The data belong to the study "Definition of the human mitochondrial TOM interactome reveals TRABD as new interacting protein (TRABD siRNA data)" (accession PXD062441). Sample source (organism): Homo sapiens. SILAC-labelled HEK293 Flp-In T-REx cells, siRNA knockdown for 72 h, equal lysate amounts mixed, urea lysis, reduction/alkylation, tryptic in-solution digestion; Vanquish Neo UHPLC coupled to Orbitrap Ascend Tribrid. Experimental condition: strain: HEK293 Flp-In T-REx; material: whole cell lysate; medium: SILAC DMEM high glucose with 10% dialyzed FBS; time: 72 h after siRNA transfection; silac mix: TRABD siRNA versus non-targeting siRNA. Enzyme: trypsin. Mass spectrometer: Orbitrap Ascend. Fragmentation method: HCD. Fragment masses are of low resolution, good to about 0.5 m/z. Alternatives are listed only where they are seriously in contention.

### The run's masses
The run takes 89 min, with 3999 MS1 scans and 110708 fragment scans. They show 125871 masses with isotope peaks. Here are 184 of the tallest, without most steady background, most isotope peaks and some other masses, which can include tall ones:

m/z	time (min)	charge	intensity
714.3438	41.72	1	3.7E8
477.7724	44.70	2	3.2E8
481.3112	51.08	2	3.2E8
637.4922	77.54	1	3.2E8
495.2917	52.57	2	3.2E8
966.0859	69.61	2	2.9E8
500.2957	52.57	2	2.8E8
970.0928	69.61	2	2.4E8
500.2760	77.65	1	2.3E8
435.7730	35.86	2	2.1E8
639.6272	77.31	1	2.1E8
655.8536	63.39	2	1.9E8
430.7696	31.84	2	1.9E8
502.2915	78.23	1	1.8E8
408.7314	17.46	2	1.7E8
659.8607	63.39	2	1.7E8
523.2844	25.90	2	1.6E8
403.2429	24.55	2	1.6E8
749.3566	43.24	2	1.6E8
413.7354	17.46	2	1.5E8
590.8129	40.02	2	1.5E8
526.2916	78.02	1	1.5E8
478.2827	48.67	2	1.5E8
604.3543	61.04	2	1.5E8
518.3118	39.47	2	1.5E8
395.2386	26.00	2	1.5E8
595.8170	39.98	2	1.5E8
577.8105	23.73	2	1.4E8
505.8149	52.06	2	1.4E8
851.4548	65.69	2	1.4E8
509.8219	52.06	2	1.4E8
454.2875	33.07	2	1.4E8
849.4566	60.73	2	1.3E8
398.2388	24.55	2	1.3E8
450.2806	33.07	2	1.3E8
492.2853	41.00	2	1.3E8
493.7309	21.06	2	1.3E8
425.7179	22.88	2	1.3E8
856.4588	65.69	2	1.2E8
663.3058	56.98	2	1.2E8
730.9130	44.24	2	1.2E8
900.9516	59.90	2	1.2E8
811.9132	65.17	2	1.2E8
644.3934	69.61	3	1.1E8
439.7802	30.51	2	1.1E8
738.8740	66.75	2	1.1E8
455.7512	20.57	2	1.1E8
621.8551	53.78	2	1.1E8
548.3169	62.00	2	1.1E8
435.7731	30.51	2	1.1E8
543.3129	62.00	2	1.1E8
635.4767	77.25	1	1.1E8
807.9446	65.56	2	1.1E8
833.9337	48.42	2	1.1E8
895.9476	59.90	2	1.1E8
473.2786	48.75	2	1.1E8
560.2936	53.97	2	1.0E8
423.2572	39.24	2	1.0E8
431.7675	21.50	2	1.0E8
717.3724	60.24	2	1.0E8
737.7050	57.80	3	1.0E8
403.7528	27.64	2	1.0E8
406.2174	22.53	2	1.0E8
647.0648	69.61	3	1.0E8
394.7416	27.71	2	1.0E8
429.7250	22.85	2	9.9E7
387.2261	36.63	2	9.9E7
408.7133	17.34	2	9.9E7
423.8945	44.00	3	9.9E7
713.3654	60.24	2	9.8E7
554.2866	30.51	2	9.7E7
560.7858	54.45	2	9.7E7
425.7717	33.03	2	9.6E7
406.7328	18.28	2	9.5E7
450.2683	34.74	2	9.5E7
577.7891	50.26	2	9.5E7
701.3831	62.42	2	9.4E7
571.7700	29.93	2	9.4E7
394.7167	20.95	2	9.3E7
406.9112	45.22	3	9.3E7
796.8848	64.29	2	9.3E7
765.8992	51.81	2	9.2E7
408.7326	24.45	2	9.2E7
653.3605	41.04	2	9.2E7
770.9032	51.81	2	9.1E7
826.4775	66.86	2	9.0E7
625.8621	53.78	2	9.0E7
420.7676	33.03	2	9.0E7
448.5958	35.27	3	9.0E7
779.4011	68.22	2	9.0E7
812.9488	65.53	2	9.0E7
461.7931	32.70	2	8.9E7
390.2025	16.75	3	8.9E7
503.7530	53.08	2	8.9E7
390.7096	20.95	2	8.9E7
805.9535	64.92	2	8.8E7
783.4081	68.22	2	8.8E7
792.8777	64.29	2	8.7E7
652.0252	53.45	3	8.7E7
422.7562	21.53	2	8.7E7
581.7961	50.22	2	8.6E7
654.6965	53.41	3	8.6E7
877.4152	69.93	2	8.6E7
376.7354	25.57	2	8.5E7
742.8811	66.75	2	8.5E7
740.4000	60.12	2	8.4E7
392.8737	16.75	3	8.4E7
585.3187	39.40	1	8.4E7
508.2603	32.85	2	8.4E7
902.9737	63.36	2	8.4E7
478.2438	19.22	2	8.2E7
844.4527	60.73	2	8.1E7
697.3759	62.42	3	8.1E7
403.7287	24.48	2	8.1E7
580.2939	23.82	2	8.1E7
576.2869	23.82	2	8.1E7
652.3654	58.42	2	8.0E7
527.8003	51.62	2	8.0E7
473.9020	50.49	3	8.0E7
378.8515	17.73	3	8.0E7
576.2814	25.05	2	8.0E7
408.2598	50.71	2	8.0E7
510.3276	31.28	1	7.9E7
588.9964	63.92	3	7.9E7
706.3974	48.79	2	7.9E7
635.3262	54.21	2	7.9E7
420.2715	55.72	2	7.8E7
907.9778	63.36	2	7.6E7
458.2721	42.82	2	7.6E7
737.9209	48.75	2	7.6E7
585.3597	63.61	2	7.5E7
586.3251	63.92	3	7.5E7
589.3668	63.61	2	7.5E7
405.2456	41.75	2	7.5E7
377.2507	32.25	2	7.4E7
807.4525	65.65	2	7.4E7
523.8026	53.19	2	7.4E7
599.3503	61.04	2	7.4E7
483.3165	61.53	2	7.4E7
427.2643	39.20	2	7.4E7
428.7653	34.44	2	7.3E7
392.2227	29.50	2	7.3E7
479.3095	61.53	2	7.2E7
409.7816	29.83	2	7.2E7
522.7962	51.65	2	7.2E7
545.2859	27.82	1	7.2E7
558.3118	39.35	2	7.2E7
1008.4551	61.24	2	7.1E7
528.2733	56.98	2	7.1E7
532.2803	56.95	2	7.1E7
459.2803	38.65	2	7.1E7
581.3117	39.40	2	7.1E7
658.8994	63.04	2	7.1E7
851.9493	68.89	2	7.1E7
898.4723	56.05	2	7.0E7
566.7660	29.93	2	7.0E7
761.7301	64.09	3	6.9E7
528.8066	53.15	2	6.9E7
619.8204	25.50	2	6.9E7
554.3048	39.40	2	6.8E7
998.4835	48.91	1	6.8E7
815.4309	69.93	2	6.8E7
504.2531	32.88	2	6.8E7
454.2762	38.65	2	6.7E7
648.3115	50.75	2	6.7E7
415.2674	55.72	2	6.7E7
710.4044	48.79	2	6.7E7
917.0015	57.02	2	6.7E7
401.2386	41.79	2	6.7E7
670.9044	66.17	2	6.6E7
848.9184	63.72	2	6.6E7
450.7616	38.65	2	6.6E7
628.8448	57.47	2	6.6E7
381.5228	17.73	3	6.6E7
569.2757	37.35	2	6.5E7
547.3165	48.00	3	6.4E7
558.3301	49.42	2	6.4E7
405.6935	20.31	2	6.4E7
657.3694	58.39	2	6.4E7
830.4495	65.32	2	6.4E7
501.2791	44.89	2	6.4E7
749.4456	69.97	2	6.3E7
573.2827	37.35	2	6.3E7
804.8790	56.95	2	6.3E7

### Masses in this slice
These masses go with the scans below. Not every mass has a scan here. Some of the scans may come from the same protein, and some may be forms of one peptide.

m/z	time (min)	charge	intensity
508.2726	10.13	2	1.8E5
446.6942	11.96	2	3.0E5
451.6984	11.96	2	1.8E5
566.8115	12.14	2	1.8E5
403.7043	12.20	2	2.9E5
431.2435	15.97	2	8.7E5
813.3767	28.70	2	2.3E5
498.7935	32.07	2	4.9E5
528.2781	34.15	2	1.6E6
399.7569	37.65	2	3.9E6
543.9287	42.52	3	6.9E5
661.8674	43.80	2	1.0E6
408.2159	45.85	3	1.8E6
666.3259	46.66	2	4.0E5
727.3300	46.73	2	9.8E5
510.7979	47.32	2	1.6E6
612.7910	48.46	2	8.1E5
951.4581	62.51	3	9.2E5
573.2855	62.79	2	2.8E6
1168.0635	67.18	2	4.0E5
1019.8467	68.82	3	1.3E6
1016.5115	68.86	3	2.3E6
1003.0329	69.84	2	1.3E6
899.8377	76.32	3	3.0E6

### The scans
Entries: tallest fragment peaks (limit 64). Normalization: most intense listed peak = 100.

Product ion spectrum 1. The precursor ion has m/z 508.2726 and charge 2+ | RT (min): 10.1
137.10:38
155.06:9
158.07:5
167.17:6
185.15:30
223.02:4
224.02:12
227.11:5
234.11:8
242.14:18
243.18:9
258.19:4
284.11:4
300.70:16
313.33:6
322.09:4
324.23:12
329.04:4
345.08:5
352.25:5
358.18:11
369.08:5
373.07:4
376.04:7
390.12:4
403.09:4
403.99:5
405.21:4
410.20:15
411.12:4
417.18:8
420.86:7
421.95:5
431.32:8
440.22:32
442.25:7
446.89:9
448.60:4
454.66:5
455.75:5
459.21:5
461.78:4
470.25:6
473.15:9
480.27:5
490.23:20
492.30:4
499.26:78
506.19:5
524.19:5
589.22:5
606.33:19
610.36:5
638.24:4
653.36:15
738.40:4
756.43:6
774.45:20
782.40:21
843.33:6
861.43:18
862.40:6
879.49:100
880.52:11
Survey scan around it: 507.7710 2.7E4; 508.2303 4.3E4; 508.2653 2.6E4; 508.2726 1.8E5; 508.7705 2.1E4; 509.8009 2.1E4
Peak identities: 155.06 = y1+, 242.14 = y2+, 313.33 = y3+, 410.20 = y4+, 653.36 = y6+, 782.40 = y7+, 879.49 = y8+, 440.22 = y8++, 234.11 = b2+, 492.30 = b4+, 606.33 = b5+, 774.45 = b7+, 861.43 = b8+, 137.10 = y1-H2O+, 589.22 = b5-NH3+, 756.43 = b7-H2O+, 843.33 = b8-H2O+, 431.32 = b8++ or y8-H2O++, 499.26 = prec-H2O++, 411.12 = y4+ isotope, 880.52 = y8+ isotope
Match: K(+8)PEENPASK(+8) [almost certain, 99%]
From: Eukaryotic translation initiation factor 4B (EIF4B, P23588)

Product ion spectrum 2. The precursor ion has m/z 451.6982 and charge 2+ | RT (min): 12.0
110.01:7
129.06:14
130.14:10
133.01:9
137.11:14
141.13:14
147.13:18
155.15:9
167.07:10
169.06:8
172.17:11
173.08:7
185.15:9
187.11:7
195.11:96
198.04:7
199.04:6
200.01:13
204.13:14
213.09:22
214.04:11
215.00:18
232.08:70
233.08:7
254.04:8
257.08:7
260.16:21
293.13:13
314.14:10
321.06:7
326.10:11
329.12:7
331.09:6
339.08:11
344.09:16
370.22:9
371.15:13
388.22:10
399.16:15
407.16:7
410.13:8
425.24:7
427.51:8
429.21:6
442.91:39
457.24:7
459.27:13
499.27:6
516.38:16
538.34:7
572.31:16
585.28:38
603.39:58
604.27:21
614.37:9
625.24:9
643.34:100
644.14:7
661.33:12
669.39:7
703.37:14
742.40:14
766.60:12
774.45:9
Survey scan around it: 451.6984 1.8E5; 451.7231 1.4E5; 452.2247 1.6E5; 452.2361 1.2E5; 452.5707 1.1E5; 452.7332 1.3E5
Peak identities: 185.15 = y1+, 314.14 = y2+, 572.31 = y4+, 643.34 = y5+, 742.40 = y6+, 260.16 = b2+, 331.09 = b3+, 167.07 = y1-H2O+, 425.24 = y3-H2O+, 133.01 = a1+, 232.08 = a2+, 442.91 = prec-H2O++
Match: C(cam)VAEEER(+10) [almost certain, 99%]
From: Phosphoribosylformylglycinamidine synthase (PFAS, O15067)

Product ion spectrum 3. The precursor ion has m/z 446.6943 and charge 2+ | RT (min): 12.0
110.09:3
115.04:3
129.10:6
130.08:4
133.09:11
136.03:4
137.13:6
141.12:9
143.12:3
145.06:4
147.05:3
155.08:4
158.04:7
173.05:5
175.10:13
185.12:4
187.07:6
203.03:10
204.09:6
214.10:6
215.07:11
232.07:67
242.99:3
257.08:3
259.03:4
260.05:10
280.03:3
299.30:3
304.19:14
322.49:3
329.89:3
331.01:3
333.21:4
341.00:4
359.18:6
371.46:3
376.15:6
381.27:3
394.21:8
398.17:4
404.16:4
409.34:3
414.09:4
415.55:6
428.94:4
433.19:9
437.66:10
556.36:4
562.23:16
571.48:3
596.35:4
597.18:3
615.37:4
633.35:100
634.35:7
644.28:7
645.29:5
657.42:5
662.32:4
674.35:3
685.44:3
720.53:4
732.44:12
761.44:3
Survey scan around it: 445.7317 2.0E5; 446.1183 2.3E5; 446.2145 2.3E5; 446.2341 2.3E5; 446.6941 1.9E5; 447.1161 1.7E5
Compared with scan 2, this peptide measures about 10.01 Da lighter. Shared peaks include that scan's b2+. Shifted by that mass: scan 2's y1+ to 175.10, y2+ to 304.19, y4+ to 562.23, y5+ to 633.35, y6+ to 732.44.
Peak identities: 175.10 = y1+, 304.19 = y2+, 433.19 = y3+, 562.23 = y4+, 633.35 = y5+, 732.44 = y6+, 260.05 = b2+, 158.04 = y1-NH3+, 133.09 = a1+, 232.07 = a2+, 437.66 = prec-H2O++, 634.35 = y5+ isotope
Match: C(cam)VAEEER [almost certain, 99%]
From: Phosphoribosylformylglycinamidine synthase (PFAS, O15067)

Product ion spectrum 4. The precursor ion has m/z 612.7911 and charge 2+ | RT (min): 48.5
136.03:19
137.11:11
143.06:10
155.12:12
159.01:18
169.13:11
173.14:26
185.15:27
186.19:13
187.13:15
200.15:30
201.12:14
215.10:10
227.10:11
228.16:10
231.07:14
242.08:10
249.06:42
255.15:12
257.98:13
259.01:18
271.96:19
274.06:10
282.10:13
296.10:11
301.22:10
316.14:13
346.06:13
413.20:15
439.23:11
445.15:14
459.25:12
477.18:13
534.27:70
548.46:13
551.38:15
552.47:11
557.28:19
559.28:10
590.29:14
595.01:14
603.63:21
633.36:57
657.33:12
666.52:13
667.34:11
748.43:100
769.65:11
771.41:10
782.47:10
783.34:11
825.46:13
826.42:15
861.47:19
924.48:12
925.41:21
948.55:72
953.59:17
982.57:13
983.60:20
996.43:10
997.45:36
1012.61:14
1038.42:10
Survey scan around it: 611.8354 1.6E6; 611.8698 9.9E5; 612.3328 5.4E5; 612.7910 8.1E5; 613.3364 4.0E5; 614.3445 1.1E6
Peak identities: 185.15 = y1+, 534.27 = y4+, 633.36 = y5+, 748.43 = y6+, 861.47 = y7+, 948.55 = y8+, 548.46 = y9++, 249.06 = a2+, 459.25 = b4-H2O+ or y3-H2O+, 477.18 = y3+ or b4+, 136.03 = imm Y
Match: EFSIDVGYER(+10) [almost certain, 99%]
From: Actin-related protein 3 (ACTR3, P61158)

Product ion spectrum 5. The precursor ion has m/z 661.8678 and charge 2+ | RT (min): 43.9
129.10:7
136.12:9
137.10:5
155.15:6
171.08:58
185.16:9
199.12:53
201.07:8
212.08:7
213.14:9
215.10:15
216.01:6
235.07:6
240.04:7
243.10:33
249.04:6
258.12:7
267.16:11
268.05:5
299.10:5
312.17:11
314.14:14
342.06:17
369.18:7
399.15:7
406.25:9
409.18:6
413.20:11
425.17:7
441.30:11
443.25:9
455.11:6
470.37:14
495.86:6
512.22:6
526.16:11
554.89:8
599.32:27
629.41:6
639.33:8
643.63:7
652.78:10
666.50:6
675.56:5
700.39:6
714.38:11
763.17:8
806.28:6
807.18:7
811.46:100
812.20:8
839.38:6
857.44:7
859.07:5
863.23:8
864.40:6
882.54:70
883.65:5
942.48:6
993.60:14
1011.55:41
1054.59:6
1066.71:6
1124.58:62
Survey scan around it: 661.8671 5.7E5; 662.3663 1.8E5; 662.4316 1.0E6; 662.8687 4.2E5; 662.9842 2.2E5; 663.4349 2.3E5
Peak identities: 155.15 = y1+, 369.18 = y3+, 470.37 = y4+, 599.32 = y5+, 714.38 = y6+, 811.46 = y7+, 406.25 = y7++, 882.54 = y8+, 1011.55 = y9+, 1124.58 = y10+, 199.12 = b2+, 312.17 = b3+, 441.30 = b4+, 512.22 = b5+, 993.60 = y9-H2O+, 171.08 = a2+, 413.20 = a4+, 652.78 = prec-H2O++, 883.65 = y8+ isotope
Match: VVLEAPDETTLK(+8) [almost certain, 99%]
From: Putative peptidyl-tRNA hydrolase PTRHD1 (PTRHD1, Q6GMV3)

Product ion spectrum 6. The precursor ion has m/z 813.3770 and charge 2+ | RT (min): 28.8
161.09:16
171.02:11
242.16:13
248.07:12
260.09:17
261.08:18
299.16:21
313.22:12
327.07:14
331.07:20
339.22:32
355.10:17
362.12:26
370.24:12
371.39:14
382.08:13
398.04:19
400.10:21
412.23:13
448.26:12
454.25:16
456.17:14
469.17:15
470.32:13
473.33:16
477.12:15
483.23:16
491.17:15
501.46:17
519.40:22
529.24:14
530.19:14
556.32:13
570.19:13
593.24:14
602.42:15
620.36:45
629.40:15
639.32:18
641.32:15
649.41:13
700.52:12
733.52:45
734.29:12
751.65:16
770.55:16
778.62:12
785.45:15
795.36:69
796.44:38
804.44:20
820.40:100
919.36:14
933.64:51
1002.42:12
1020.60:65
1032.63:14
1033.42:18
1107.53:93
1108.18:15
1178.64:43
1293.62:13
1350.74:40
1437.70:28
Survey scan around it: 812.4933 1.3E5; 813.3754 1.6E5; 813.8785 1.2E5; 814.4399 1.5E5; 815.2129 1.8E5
Peak identities: 261.08 = y2+, 362.12 = y3+, 620.36 = y5+, 733.52 = y6+, 820.40 = y7+, 933.64 = y8+, 1020.60 = y9+, 1107.53 = y10+, 1178.64 = y11+, 1293.62 = y12+, 1350.74 = y13+, 1437.70 = y14+, 448.26 = b5+, 519.40 = b6+, 473.33 = y4-H2O+, 602.42 = y5-H2O+, 171.02 = b2-H2O+, 161.09 = a2+, 248.07 = a3+, 491.17 = y4+ or a6+, 804.44 = prec-H2O++
Match: TSSGDASSLSIEETNK [almost certain, 99%]
From: U4/U6.U5 tri-snRNP-associated protein 1 (SART1, O43290)

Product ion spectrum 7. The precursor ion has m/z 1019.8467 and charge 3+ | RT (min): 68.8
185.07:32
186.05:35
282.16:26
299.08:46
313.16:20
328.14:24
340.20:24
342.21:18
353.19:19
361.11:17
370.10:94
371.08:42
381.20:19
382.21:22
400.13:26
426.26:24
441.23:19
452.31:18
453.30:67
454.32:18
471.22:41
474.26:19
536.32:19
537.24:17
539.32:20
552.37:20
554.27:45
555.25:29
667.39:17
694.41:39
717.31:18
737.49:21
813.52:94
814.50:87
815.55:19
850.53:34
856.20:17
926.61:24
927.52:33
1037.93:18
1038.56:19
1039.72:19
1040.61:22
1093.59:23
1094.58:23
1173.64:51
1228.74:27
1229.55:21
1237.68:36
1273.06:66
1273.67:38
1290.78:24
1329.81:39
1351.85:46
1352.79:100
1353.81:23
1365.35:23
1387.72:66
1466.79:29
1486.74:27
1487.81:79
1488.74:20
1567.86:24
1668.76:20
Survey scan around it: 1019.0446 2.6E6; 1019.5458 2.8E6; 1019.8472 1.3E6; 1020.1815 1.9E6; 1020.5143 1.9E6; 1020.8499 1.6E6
Peak identities: 185.07 = y1+, 737.49 = y6+, 850.53 = y7+, 1290.78 = y11+, 1387.72 = y12+, 856.20 = y15++, 1093.59 = y19++, 1173.64 = y20++, 1237.68 = y21++, 1273.06 = y22++, 1329.81 = y23++, 1365.35 = y24++, 400.13 = b5+, 1228.74 = y21-H2O++, 382.21 = b5-H2O+, 1037.93 = b20-H2O++
Match: LGGTALAQC(cam)FSQLGEHPPDLDLPENLVR(+10) [almost certain, 99%]
From: Phosphoribosylformylglycinamidine synthase (PFAS, O15067)

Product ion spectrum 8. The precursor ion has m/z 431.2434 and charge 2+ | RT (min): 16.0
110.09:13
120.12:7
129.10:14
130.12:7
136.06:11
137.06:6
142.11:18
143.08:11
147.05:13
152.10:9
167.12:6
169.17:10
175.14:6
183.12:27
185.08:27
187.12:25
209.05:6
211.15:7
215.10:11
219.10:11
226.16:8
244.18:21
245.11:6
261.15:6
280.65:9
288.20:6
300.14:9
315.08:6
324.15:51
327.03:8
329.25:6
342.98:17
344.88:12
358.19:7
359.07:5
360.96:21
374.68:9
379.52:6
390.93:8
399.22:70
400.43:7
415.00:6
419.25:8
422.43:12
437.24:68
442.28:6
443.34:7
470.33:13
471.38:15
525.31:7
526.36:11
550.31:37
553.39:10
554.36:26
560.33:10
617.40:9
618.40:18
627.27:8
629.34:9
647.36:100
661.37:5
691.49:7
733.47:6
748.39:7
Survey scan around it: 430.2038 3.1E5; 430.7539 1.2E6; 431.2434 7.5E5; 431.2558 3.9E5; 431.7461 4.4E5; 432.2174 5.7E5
Peak identities: 185.08 = y1+, 300.14 = y2+, 437.24 = y3+, 550.31 = y4+, 647.36 = y5+, 324.15 = y5++, 748.39 = y6+, 374.68 = y6++, 215.10 = b2+, 167.12 = y1-H2O+, 419.25 = y3-H2O+, 629.34 = y5-H2O+, 187.12 = a2+, 422.43 = prec-H2O++, 110.09 = imm H
Match: LTPIHDR(+10) [almost certain, 99%]
From: Proteasome subunit beta type-6 (PSMB6, P28072)

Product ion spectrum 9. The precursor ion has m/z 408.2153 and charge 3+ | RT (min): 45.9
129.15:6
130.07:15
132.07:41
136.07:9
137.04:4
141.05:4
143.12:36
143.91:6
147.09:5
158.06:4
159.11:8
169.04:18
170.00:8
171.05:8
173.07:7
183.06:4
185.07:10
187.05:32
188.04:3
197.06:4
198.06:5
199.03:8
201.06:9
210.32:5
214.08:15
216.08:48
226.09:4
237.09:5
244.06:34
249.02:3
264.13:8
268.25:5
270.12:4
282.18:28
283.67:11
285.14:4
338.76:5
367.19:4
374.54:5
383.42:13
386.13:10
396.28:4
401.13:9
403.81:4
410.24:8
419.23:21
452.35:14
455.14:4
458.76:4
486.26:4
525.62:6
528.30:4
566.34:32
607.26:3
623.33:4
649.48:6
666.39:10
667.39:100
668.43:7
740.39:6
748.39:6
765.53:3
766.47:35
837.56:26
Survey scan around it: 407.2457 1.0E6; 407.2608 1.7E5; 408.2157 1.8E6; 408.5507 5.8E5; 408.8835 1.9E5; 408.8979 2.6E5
Peak identities: 185.07 = y1+, 282.18 = y2+, 419.23 = y3+, 566.34 = y4+, 283.67 = y4++, 667.39 = y5+, 766.47 = y6+, 837.56 = y7+, 244.06 = b2+, 386.13 = b4+, 264.13 = y2-H2O+, 401.13 = y3-H2O+, 748.39 = y6-H2O+, 410.24 = y7-H2O++, 226.09 = b2-H2O+, 216.08 = a2+, 159.11 = imm W, 668.43 = y5+ isotope
Match: GWAAAVTFHPR(+10) [almost certain, 99%]
From: Phosphoribosylformylglycinamidine synthase (PFAS, O15067)

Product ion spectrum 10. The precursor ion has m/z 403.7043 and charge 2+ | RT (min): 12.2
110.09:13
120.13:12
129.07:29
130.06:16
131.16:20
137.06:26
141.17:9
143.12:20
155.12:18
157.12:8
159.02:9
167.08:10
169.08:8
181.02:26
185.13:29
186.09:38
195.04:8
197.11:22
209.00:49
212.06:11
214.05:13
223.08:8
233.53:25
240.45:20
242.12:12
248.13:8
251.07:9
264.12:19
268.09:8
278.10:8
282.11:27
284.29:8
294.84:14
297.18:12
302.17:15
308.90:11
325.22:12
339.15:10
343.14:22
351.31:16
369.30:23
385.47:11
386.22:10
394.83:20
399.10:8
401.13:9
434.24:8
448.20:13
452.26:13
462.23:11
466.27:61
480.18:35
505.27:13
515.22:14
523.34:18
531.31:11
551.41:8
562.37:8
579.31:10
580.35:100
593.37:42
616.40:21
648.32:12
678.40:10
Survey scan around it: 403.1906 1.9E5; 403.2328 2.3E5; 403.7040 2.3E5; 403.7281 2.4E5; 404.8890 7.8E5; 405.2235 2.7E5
Peak identities: 185.13 = y1+, 282.11 = y2+, 369.30 = y3+, 466.27 = y4+, 523.34 = y5+, 580.35 = y6+, 284.29 = b3+, 505.27 = y5-H2O+, 394.83 = prec-H2O++
Match: EPGGPSPR(+10) [almost certain, 99%]
From: Phosphoribosylformylglycinamidine synthase (PFAS, O15067)

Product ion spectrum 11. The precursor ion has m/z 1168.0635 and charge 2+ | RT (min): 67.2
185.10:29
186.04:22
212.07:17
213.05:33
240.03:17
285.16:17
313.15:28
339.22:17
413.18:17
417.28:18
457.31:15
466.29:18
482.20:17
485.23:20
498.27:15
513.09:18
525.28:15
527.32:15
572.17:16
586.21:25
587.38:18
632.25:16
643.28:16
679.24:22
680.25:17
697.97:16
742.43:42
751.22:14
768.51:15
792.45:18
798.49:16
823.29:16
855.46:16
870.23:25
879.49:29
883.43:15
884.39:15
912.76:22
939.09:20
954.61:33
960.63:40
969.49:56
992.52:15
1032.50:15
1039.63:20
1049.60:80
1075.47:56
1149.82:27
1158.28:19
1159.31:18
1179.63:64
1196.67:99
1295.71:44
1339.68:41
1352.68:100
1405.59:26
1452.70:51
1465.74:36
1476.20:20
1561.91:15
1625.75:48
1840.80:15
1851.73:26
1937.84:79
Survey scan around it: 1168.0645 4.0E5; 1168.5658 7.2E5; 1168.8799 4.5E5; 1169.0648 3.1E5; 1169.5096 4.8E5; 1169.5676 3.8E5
Peak identities: 185.10 = y1+, 679.24 = y5+, 792.45 = y6+, 879.49 = y7+, 992.52 = y8+, 1049.60 = y9+, 1196.67 = y10+, 1295.71 = y11+, 1352.68 = y12+, 1465.74 = y13+, 1625.75 = y14+, 1840.80 = y16+, 1937.84 = y17+, 969.49 = y17++, 1075.47 = y19++, 870.23 = b8+, 498.27 = y4-H2O+, 1032.50 = y9-NH3+, 960.63 = y17-H2O++
Match: ANPDPNTC(cam)LGVFGLSLYTTER(+10) [almost certain, 99%]
From: Transformer-2 protein homolog alpha (TRA2A, Q13595)

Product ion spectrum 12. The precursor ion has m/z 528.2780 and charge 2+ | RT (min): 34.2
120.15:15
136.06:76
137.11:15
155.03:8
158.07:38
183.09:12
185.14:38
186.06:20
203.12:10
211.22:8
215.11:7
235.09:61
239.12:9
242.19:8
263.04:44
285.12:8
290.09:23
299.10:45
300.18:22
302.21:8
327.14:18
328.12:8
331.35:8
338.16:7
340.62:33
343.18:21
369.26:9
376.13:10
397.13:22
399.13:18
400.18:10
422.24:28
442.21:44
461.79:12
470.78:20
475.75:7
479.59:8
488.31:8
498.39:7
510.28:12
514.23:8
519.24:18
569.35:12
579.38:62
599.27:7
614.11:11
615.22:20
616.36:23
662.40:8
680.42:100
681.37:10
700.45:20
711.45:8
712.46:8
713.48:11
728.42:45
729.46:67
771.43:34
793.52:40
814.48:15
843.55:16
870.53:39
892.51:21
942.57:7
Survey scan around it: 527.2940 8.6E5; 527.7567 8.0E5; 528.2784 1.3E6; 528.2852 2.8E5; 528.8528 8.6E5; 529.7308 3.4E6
Peak identities: 185.14 = y1+, 343.18 = y3+, 442.21 = y4+, 579.38 = y5+, 680.42 = y6+, 340.62 = y6++, 793.52 = y7+, 470.78 = y8++, 263.04 = b2+, 376.13 = b3+, 713.48 = b6+, 239.12 = y2-NH3+, 662.40 = y6-H2O+, 235.09 = a2+, 519.24 = prec-H2O++, 120.15 = imm F, 681.37 = y6+ isotope
Match: DFLTHVSAR(+10) [almost certain, 99%]
From: Phosphoribosylformylglycinamidine synthase (PFAS, O15067)

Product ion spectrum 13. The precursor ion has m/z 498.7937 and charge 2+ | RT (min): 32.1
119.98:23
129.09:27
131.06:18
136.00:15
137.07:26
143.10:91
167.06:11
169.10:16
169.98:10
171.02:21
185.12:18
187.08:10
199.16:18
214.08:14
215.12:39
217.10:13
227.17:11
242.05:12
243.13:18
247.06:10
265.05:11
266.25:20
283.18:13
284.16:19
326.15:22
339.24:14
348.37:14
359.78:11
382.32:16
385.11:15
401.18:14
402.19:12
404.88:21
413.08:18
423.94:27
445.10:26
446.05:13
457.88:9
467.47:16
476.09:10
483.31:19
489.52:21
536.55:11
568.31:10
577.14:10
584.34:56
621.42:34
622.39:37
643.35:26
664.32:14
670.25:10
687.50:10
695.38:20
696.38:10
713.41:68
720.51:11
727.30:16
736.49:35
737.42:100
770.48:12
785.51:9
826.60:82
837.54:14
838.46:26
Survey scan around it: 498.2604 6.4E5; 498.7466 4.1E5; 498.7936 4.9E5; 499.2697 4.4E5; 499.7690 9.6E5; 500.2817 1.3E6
Peak identities: 283.18 = y2+, 382.32 = y3+, 483.31 = y4+, 584.34 = y5+, 713.41 = y6+, 826.60 = y7+, 171.02 = b2+, 284.16 = b3+, 137.07 = y1-H2O+, 695.38 = y6-H2O+, 143.10 = a2+, 266.25 = b3-H2O+ or y2-NH3+
Match: GLLETTVQK(+8) [almost certain, 99%]
From: U4/U6.U5 tri-snRNP-associated protein 1 (SART1, O43290)

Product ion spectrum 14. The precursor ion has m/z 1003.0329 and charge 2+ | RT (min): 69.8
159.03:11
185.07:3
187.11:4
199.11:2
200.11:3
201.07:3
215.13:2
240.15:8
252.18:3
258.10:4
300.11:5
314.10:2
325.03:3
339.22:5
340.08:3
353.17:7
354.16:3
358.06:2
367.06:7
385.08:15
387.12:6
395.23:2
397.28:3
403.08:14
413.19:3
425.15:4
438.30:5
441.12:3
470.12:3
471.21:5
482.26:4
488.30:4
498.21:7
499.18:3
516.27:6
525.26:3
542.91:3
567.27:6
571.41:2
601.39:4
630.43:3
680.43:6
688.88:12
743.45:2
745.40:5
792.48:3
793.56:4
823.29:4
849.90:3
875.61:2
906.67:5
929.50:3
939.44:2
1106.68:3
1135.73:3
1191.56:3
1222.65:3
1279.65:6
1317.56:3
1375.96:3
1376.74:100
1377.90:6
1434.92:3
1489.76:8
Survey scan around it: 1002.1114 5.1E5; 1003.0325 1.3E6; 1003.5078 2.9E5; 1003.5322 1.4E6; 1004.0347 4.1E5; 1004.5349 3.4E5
Peak identities: 185.07 = y1+, 339.22 = y3+, 438.30 = y4+, 567.27 = y5+, 680.43 = y6+, 793.56 = y7+, 906.67 = y8+, 1135.73 = y10+, 1222.65 = y11+, 1279.65 = y12+, 1376.74 = y13+, 688.88 = y13++, 1489.76 = y14+, 745.40 = y14++, 403.08 = b3+, 516.27 = b4+, 199.11 = b2-H2O+, 385.08 = b3-H2O+, 498.21 = b4-H2O+, 488.30 = a4+, 601.39 = a5+, 159.03 = imm W, 499.18 = b4-H2O+ isotope, 1377.90 = y13+ isotope
Match: ESWLLPGSNDLLLEVGPR(+10) [almost certain, 99%]
From: Phosphoribosylformylglycinamidine synthase (PFAS, O15067)

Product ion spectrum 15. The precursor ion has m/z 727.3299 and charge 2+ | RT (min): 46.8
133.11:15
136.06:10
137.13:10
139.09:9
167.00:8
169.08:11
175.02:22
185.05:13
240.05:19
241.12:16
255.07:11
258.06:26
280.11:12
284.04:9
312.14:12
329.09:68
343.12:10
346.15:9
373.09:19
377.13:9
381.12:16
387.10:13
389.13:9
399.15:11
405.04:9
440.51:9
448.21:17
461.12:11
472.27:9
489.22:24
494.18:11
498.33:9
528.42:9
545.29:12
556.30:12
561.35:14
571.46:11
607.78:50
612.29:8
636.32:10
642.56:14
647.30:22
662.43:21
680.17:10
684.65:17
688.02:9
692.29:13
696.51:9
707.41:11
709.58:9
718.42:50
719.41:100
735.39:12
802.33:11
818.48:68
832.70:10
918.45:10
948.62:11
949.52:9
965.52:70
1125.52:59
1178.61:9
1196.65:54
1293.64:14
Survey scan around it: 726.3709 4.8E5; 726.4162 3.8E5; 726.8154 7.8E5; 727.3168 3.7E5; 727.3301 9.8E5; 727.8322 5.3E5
Peak identities: 175.02 = y1+, 448.21 = y4+, 561.35 = y5+, 662.43 = y6+, 719.41 = y7+, 818.48 = y8+, 965.52 = y9+, 1125.52 = y10+, 1196.65 = y11+, 1293.64 = y12+, 647.30 = y12++, 258.06 = b2+, 329.09 = b3+, 489.22 = b4+, 636.32 = b5+, 735.39 = b6+, 1178.61 = y11-H2O+, 240.05 = b2-H2O+, 133.11 = a1+, 461.12 = a4+, 718.42 = prec-H2O++
Match: C(cam)PAC(cam)FVGTITGDR [almost certain, 99%]
From: Phosphoribosylformylglycinamidine synthase (PFAS, O15067)

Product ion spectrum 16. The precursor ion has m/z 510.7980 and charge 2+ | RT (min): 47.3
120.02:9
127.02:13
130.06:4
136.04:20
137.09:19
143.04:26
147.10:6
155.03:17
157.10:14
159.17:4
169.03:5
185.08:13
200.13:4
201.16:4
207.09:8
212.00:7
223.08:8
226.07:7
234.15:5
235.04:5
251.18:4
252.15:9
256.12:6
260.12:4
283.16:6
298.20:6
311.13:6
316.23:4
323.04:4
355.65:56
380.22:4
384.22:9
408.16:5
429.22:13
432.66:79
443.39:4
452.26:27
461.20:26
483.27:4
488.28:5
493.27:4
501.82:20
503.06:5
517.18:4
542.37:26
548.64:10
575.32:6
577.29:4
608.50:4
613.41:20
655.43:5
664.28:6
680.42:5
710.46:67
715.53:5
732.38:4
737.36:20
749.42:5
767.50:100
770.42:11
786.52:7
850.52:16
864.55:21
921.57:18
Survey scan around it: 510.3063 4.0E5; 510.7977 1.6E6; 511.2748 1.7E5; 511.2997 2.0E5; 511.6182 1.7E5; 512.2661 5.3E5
Peak identities: 185.08 = y1+, 298.20 = y2+, 429.22 = y3+, 542.37 = y4+, 613.41 = y5+, 710.46 = y6+, 355.65 = y6++, 767.50 = y7+, 384.22 = y7++, 864.55 = y8+, 432.66 = y8++, 921.57 = y9+, 157.10 = b2+, 311.13 = b4+, 408.16 = b5+, 749.42 = y7-H2O+, 283.16 = a4+, 380.22 = a5+, 461.20 = b6-H2O+ or y9++, 501.82 = prec-H2O++
Match: VGPGPALMLR(+10) [almost certain, 99%]
From: Phosphoribosylformylglycinamidine synthase (PFAS, O15067)

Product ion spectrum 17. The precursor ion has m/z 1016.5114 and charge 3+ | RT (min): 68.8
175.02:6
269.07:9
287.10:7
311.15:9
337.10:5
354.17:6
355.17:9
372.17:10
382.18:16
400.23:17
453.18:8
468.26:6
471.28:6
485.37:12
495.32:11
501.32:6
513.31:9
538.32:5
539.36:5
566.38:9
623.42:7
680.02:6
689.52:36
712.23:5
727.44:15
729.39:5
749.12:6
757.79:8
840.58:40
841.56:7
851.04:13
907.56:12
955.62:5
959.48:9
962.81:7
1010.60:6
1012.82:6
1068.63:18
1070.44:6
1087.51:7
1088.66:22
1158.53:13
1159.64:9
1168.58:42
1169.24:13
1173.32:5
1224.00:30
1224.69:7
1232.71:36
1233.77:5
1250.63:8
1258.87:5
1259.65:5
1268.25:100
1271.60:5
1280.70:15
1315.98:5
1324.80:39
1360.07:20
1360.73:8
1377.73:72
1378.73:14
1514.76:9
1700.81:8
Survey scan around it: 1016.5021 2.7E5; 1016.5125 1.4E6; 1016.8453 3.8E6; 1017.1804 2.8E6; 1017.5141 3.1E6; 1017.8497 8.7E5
Against scan 7, the neutral mass is about 10.01 Da lighter. Recurring here: scan 7's b5+. Moved by the same mass: scan 7's y1+ to 175.02, y6+ to 727.44, y7+ to 840.58, y11+ to 1280.70, y12+ to 1377.73.
Peak identities: 175.02 = y1+, 501.32 = y4+, 727.44 = y6+, 840.58 = y7+, 955.62 = y8+, 1068.63 = y9+, 1280.70 = y11+, 1377.73 = y12+, 689.52 = y12++, 1514.76 = y13+, 1700.81 = y15+, 851.04 = y15++, 907.56 = y16++, 1088.66 = y19++, 1168.58 = y20++, 1232.71 = y21++, 1268.25 = y22++, 1324.80 = y23++, 1360.07 = y24++, 400.23 = b5+, 513.31 = b6+, 311.15 = b4-H2O+, 382.18 = b5-H2O+, 495.32 = b6-H2O+, 566.38 = b7-H2O+, 372.17 = a5+, 485.37 = a6+, 1010.60 = prec-H2O+++, 841.56 = y7+ isotope, 1378.73 = y12+ isotope
Match: LGGTALAQC(cam)FSQLGEHPPDLDLPENLVR [almost certain, 99%]
From: Phosphoribosylformylglycinamidine synthase (PFAS, O15067)

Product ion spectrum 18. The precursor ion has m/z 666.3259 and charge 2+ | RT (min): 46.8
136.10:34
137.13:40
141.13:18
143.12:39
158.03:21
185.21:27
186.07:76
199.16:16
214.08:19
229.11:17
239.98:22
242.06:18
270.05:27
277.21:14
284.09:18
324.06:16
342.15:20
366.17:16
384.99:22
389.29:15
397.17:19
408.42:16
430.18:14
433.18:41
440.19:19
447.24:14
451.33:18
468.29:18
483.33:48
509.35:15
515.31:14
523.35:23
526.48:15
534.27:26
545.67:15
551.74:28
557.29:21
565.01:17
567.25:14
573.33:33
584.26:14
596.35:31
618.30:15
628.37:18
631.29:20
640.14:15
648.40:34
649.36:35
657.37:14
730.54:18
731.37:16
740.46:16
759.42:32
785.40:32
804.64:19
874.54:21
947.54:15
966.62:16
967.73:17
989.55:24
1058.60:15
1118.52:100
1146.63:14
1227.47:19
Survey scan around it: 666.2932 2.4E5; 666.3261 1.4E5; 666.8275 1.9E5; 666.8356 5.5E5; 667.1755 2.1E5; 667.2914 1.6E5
Peak identities: 185.21 = y1+, 483.33 = y4+, 596.35 = y5+, 759.42 = y6+, 874.54 = y7+, 989.55 = y8+, 1118.52 = y9+, 214.08 = b2+, 573.33 = b5+, 440.19 = b4-H2O+, 186.07 = a2+, 430.18 = a4+, 657.37 = prec-H2O++, 136.10 = imm Y
Match: NVEDDYIANLR(+10) [almost certain, 99%]
From: DnaJ homolog subfamily B member 12 (DNAJB12, Q9NXW2)

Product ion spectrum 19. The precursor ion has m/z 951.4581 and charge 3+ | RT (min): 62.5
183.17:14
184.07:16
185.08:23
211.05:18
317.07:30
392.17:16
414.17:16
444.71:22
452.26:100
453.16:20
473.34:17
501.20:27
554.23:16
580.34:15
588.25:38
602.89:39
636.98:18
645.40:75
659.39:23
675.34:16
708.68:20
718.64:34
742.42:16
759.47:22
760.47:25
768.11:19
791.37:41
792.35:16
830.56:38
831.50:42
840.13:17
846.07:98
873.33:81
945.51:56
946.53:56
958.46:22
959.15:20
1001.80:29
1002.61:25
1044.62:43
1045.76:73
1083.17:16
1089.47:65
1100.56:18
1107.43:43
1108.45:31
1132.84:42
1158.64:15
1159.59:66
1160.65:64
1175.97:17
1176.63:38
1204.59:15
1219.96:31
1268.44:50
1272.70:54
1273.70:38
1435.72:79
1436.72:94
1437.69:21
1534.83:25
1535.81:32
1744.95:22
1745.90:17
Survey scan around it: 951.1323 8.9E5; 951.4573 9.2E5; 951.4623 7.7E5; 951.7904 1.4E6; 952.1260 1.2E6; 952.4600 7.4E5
Peak identities: -
Match: unknown

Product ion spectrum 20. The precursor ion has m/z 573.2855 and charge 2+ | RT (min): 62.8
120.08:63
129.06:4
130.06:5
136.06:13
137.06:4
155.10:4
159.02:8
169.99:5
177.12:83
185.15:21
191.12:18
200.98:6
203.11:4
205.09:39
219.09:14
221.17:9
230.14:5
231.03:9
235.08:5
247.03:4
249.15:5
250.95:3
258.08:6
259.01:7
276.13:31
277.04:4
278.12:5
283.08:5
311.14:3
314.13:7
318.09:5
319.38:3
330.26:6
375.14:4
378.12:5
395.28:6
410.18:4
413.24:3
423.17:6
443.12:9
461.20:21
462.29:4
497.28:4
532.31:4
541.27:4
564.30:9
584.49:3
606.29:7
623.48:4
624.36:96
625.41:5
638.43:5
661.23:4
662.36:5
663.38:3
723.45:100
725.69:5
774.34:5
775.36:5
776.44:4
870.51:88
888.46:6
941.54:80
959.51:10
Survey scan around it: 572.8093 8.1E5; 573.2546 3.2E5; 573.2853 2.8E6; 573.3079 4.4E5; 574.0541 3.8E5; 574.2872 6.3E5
Peak identities: 185.15 = y1+, 314.13 = y2+, 461.20 = y3+, 624.36 = y4+, 723.45 = y5+, 870.51 = y6+, 941.54 = y7+, 205.09 = b2+, 276.13 = b3+, 423.17 = b4+, 606.29 = y4-H2O+, 258.08 = b3-H2O+, 177.12 = a2+, 564.30 = prec-H2O++, 120.08 = imm F, 136.06 = imm Y, 462.29 = y3+ isotope, 625.41 = y4+ isotope
Match: GFAFVYFER(+10) [almost certain, 99%]
From: Transformer-2 protein homolog alpha (TRA2A, Q13595)

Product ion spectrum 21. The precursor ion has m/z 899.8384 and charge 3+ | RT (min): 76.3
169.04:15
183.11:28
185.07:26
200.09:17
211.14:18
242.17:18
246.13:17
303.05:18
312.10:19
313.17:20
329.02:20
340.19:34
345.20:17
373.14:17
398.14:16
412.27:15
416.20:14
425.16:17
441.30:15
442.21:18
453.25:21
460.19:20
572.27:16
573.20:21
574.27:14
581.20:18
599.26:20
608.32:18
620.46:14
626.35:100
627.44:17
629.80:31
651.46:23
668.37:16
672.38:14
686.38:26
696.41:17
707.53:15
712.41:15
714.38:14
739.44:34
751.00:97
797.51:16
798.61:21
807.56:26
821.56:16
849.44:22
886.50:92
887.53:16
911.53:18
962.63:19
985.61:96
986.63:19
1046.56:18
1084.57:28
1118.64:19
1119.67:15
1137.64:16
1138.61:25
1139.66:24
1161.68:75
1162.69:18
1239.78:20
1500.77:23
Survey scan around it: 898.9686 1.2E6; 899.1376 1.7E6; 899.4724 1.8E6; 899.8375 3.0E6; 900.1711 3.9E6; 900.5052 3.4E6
Peak identities: 185.07 = y1+, 345.20 = y2+, 626.35 = y5+, 739.44 = y6+, 886.50 = y7+, 985.61 = y8+, 1084.57 = y9+, 200.09 = b2+, 313.17 = b3+, 412.27 = b4+, 1046.56 = b10+, 1161.68 = b11+, 629.80 = b12++, 686.38 = b13++, 1500.77 = b14+, 751.00 = b14++, 807.56 = b15++, 608.32 = y5-H2O+, 183.11 = b2-NH3+, 798.61 = b15-H2O++, 627.44 = y5+ isotope, 887.53 = y7+ isotope, 986.63 = y8+ isotope, 1162.69 = b11+ isotope
Match: AQLVVIAHDVDPIELVVFLPALC(cam)R(+10) [almost certain, 99%]
From: Large ribosomal subunit protein eL8 (RPL7A, P62424)

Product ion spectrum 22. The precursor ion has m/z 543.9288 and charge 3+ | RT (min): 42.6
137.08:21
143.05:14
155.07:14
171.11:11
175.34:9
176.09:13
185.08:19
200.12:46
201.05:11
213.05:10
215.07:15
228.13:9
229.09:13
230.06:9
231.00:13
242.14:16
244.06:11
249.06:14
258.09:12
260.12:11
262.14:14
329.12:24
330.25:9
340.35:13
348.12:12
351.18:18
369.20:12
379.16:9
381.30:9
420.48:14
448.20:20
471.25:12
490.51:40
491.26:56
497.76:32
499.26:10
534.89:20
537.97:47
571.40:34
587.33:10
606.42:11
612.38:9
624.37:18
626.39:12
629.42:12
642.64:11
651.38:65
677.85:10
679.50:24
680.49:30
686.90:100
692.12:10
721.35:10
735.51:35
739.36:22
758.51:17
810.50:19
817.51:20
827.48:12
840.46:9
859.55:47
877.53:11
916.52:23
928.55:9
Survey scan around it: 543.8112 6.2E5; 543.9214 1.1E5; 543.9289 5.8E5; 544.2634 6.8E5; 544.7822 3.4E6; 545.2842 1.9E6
Relative to scan 15, the neutral mass is about 176.12 Da heavier. Recurring here: that scan's b2+ and b3+. Shifted by that mass, divided by the ion's charge: scan 15's y1+ to 351.18 (y2+ here), y4+ to 624.37 (y5+ here), y12++ to 735.51 (y13++ here).
Peak identities: 185.08 = y1+, 351.18 = y2+, 176.09 = y2++, 262.14 = y4++, 624.37 = y5+, 369.20 = y6++, 497.76 = y9++, 571.40 = y10++, 651.38 = y11++, 686.90 = y12++, 735.51 = y13++, 490.51 = y13+++, 258.09 = b2+, 329.12 = b3+, 448.20 = y8++ or y3-H2O+, 537.97 = prec-H2O+++
Match: C(cam)PAC(cam)FVGTITGDR(+10)R(+10) [almost certain, 99%]
From: Phosphoribosylformylglycinamidine synthase (PFAS, O15067)

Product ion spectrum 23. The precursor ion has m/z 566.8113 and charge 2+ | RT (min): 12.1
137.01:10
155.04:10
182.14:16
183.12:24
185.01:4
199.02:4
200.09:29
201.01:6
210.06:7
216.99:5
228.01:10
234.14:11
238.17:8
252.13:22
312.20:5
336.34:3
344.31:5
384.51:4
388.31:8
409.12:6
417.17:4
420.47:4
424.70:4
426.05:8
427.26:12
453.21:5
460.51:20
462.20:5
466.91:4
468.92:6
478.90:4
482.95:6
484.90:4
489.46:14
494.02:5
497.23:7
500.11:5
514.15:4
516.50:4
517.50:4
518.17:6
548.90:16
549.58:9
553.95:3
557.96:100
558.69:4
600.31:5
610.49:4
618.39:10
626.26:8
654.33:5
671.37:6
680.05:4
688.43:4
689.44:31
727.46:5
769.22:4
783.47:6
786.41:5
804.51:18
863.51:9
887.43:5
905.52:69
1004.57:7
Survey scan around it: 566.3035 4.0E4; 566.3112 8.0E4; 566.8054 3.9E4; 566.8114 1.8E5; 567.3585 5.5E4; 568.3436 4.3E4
Peak identities: 155.04 = y1+, 252.13 = y2+, 388.31 = y3+, 489.46 = y4+, 618.39 = y5+, 689.44 = y6+, 804.51 = y7+, 905.52 = y8+, 1004.57 = y9+, 228.01 = b2+, 234.14 = y2-H2O+, 600.31 = y5-H2O+, 671.37 = y6-H2O+, 786.41 = y7-H2O+, 887.43 = y8-H2O+, 210.06 = b2-H2O+, 312.20 = b3-NH3+, 427.26 = b4-NH3+, 497.23 = b5-H2O+, 626.26 = b6-H2O+, 863.51 = b8-H2O+, 200.09 = a2+, 557.96 = prec-H2O++
Match: QVTDAETK(+8)PK(+8) [almost certain, 99%]
From: Mitotic checkpoint protein BUB3 (BUB3, O43684)

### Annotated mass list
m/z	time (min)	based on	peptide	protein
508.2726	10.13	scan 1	K(+8)PEENPASK(+8)	EIF4B
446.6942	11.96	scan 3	C(cam)VAEEER	PFAS
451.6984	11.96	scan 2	C(cam)VAEEER(+10)	PFAS
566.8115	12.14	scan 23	QVTDAETK(+8)PK(+8)	BUB3
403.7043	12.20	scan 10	EPGGPSPR(+10)	PFAS
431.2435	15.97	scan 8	LTPIHDR(+10)	PSMB6
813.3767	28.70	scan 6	TSSGDASSLSIEETNK	SART1
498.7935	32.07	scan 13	GLLETTVQK(+8)	SART1
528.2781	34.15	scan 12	DFLTHVSAR(+10)	PFAS
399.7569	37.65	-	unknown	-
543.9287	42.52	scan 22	C(cam)PAC(cam)FVGTITGDR(+10)R(+10)	PFAS
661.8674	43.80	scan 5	VVLEAPDETTLK(+8)	PTRHD1
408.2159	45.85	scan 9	GWAAAVTFHPR(+10)	PFAS
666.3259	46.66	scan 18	NVEDDYIANLR(+10)	DNAJB12
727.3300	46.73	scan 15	C(cam)PAC(cam)FVGTITGDR	PFAS
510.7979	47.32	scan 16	VGPGPALMLR(+10)	PFAS
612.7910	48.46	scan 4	EFSIDVGYER(+10)	ACTR3
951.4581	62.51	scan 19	unknown	-
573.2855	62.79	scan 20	GFAFVYFER(+10)	TRA2A
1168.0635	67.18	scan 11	ANPDPNTC(cam)LGVFGLSLYTTER(+10)	TRA2A
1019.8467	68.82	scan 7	LGGTALAQC(cam)FSQLGEHPPDLDLPENLVR(+10)	PFAS
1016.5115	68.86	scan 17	LGGTALAQC(cam)FSQLGEHPPDLDLPENLVR	PFAS
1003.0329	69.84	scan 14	ESWLLPGSNDLLLEVGPR(+10)	PFAS
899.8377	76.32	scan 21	AQLVVIAHDVDPIELVVFLPALC(cam)R(+10)	RPL7A

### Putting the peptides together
- Scans 2, 3, 7, 9, 10, 12, 14, 15, 16, 17 and 22: 9 peptides of Phosphoribosylformylglycinamidine synthase (PFAS, O15067). These scans cover residues 76-93, 573-581, 584-597, 863-890, 1027-1033, 1057-1064, 1128-1138 and 1211-1220 of its 1338 residues.
- Scans 6 and 13: 2 peptides of U4/U6.U5 tri-snRNP-associated protein 1 (SART1, O43290). These scans cover residues 110-125 and 649-657 of its 800 residues.
- Scans 11 and 20: 2 peptides of Transformer-2 protein homolog alpha (TRA2A, Q13595). These scans cover residues 113-133 and 161-169 of its 282 residues.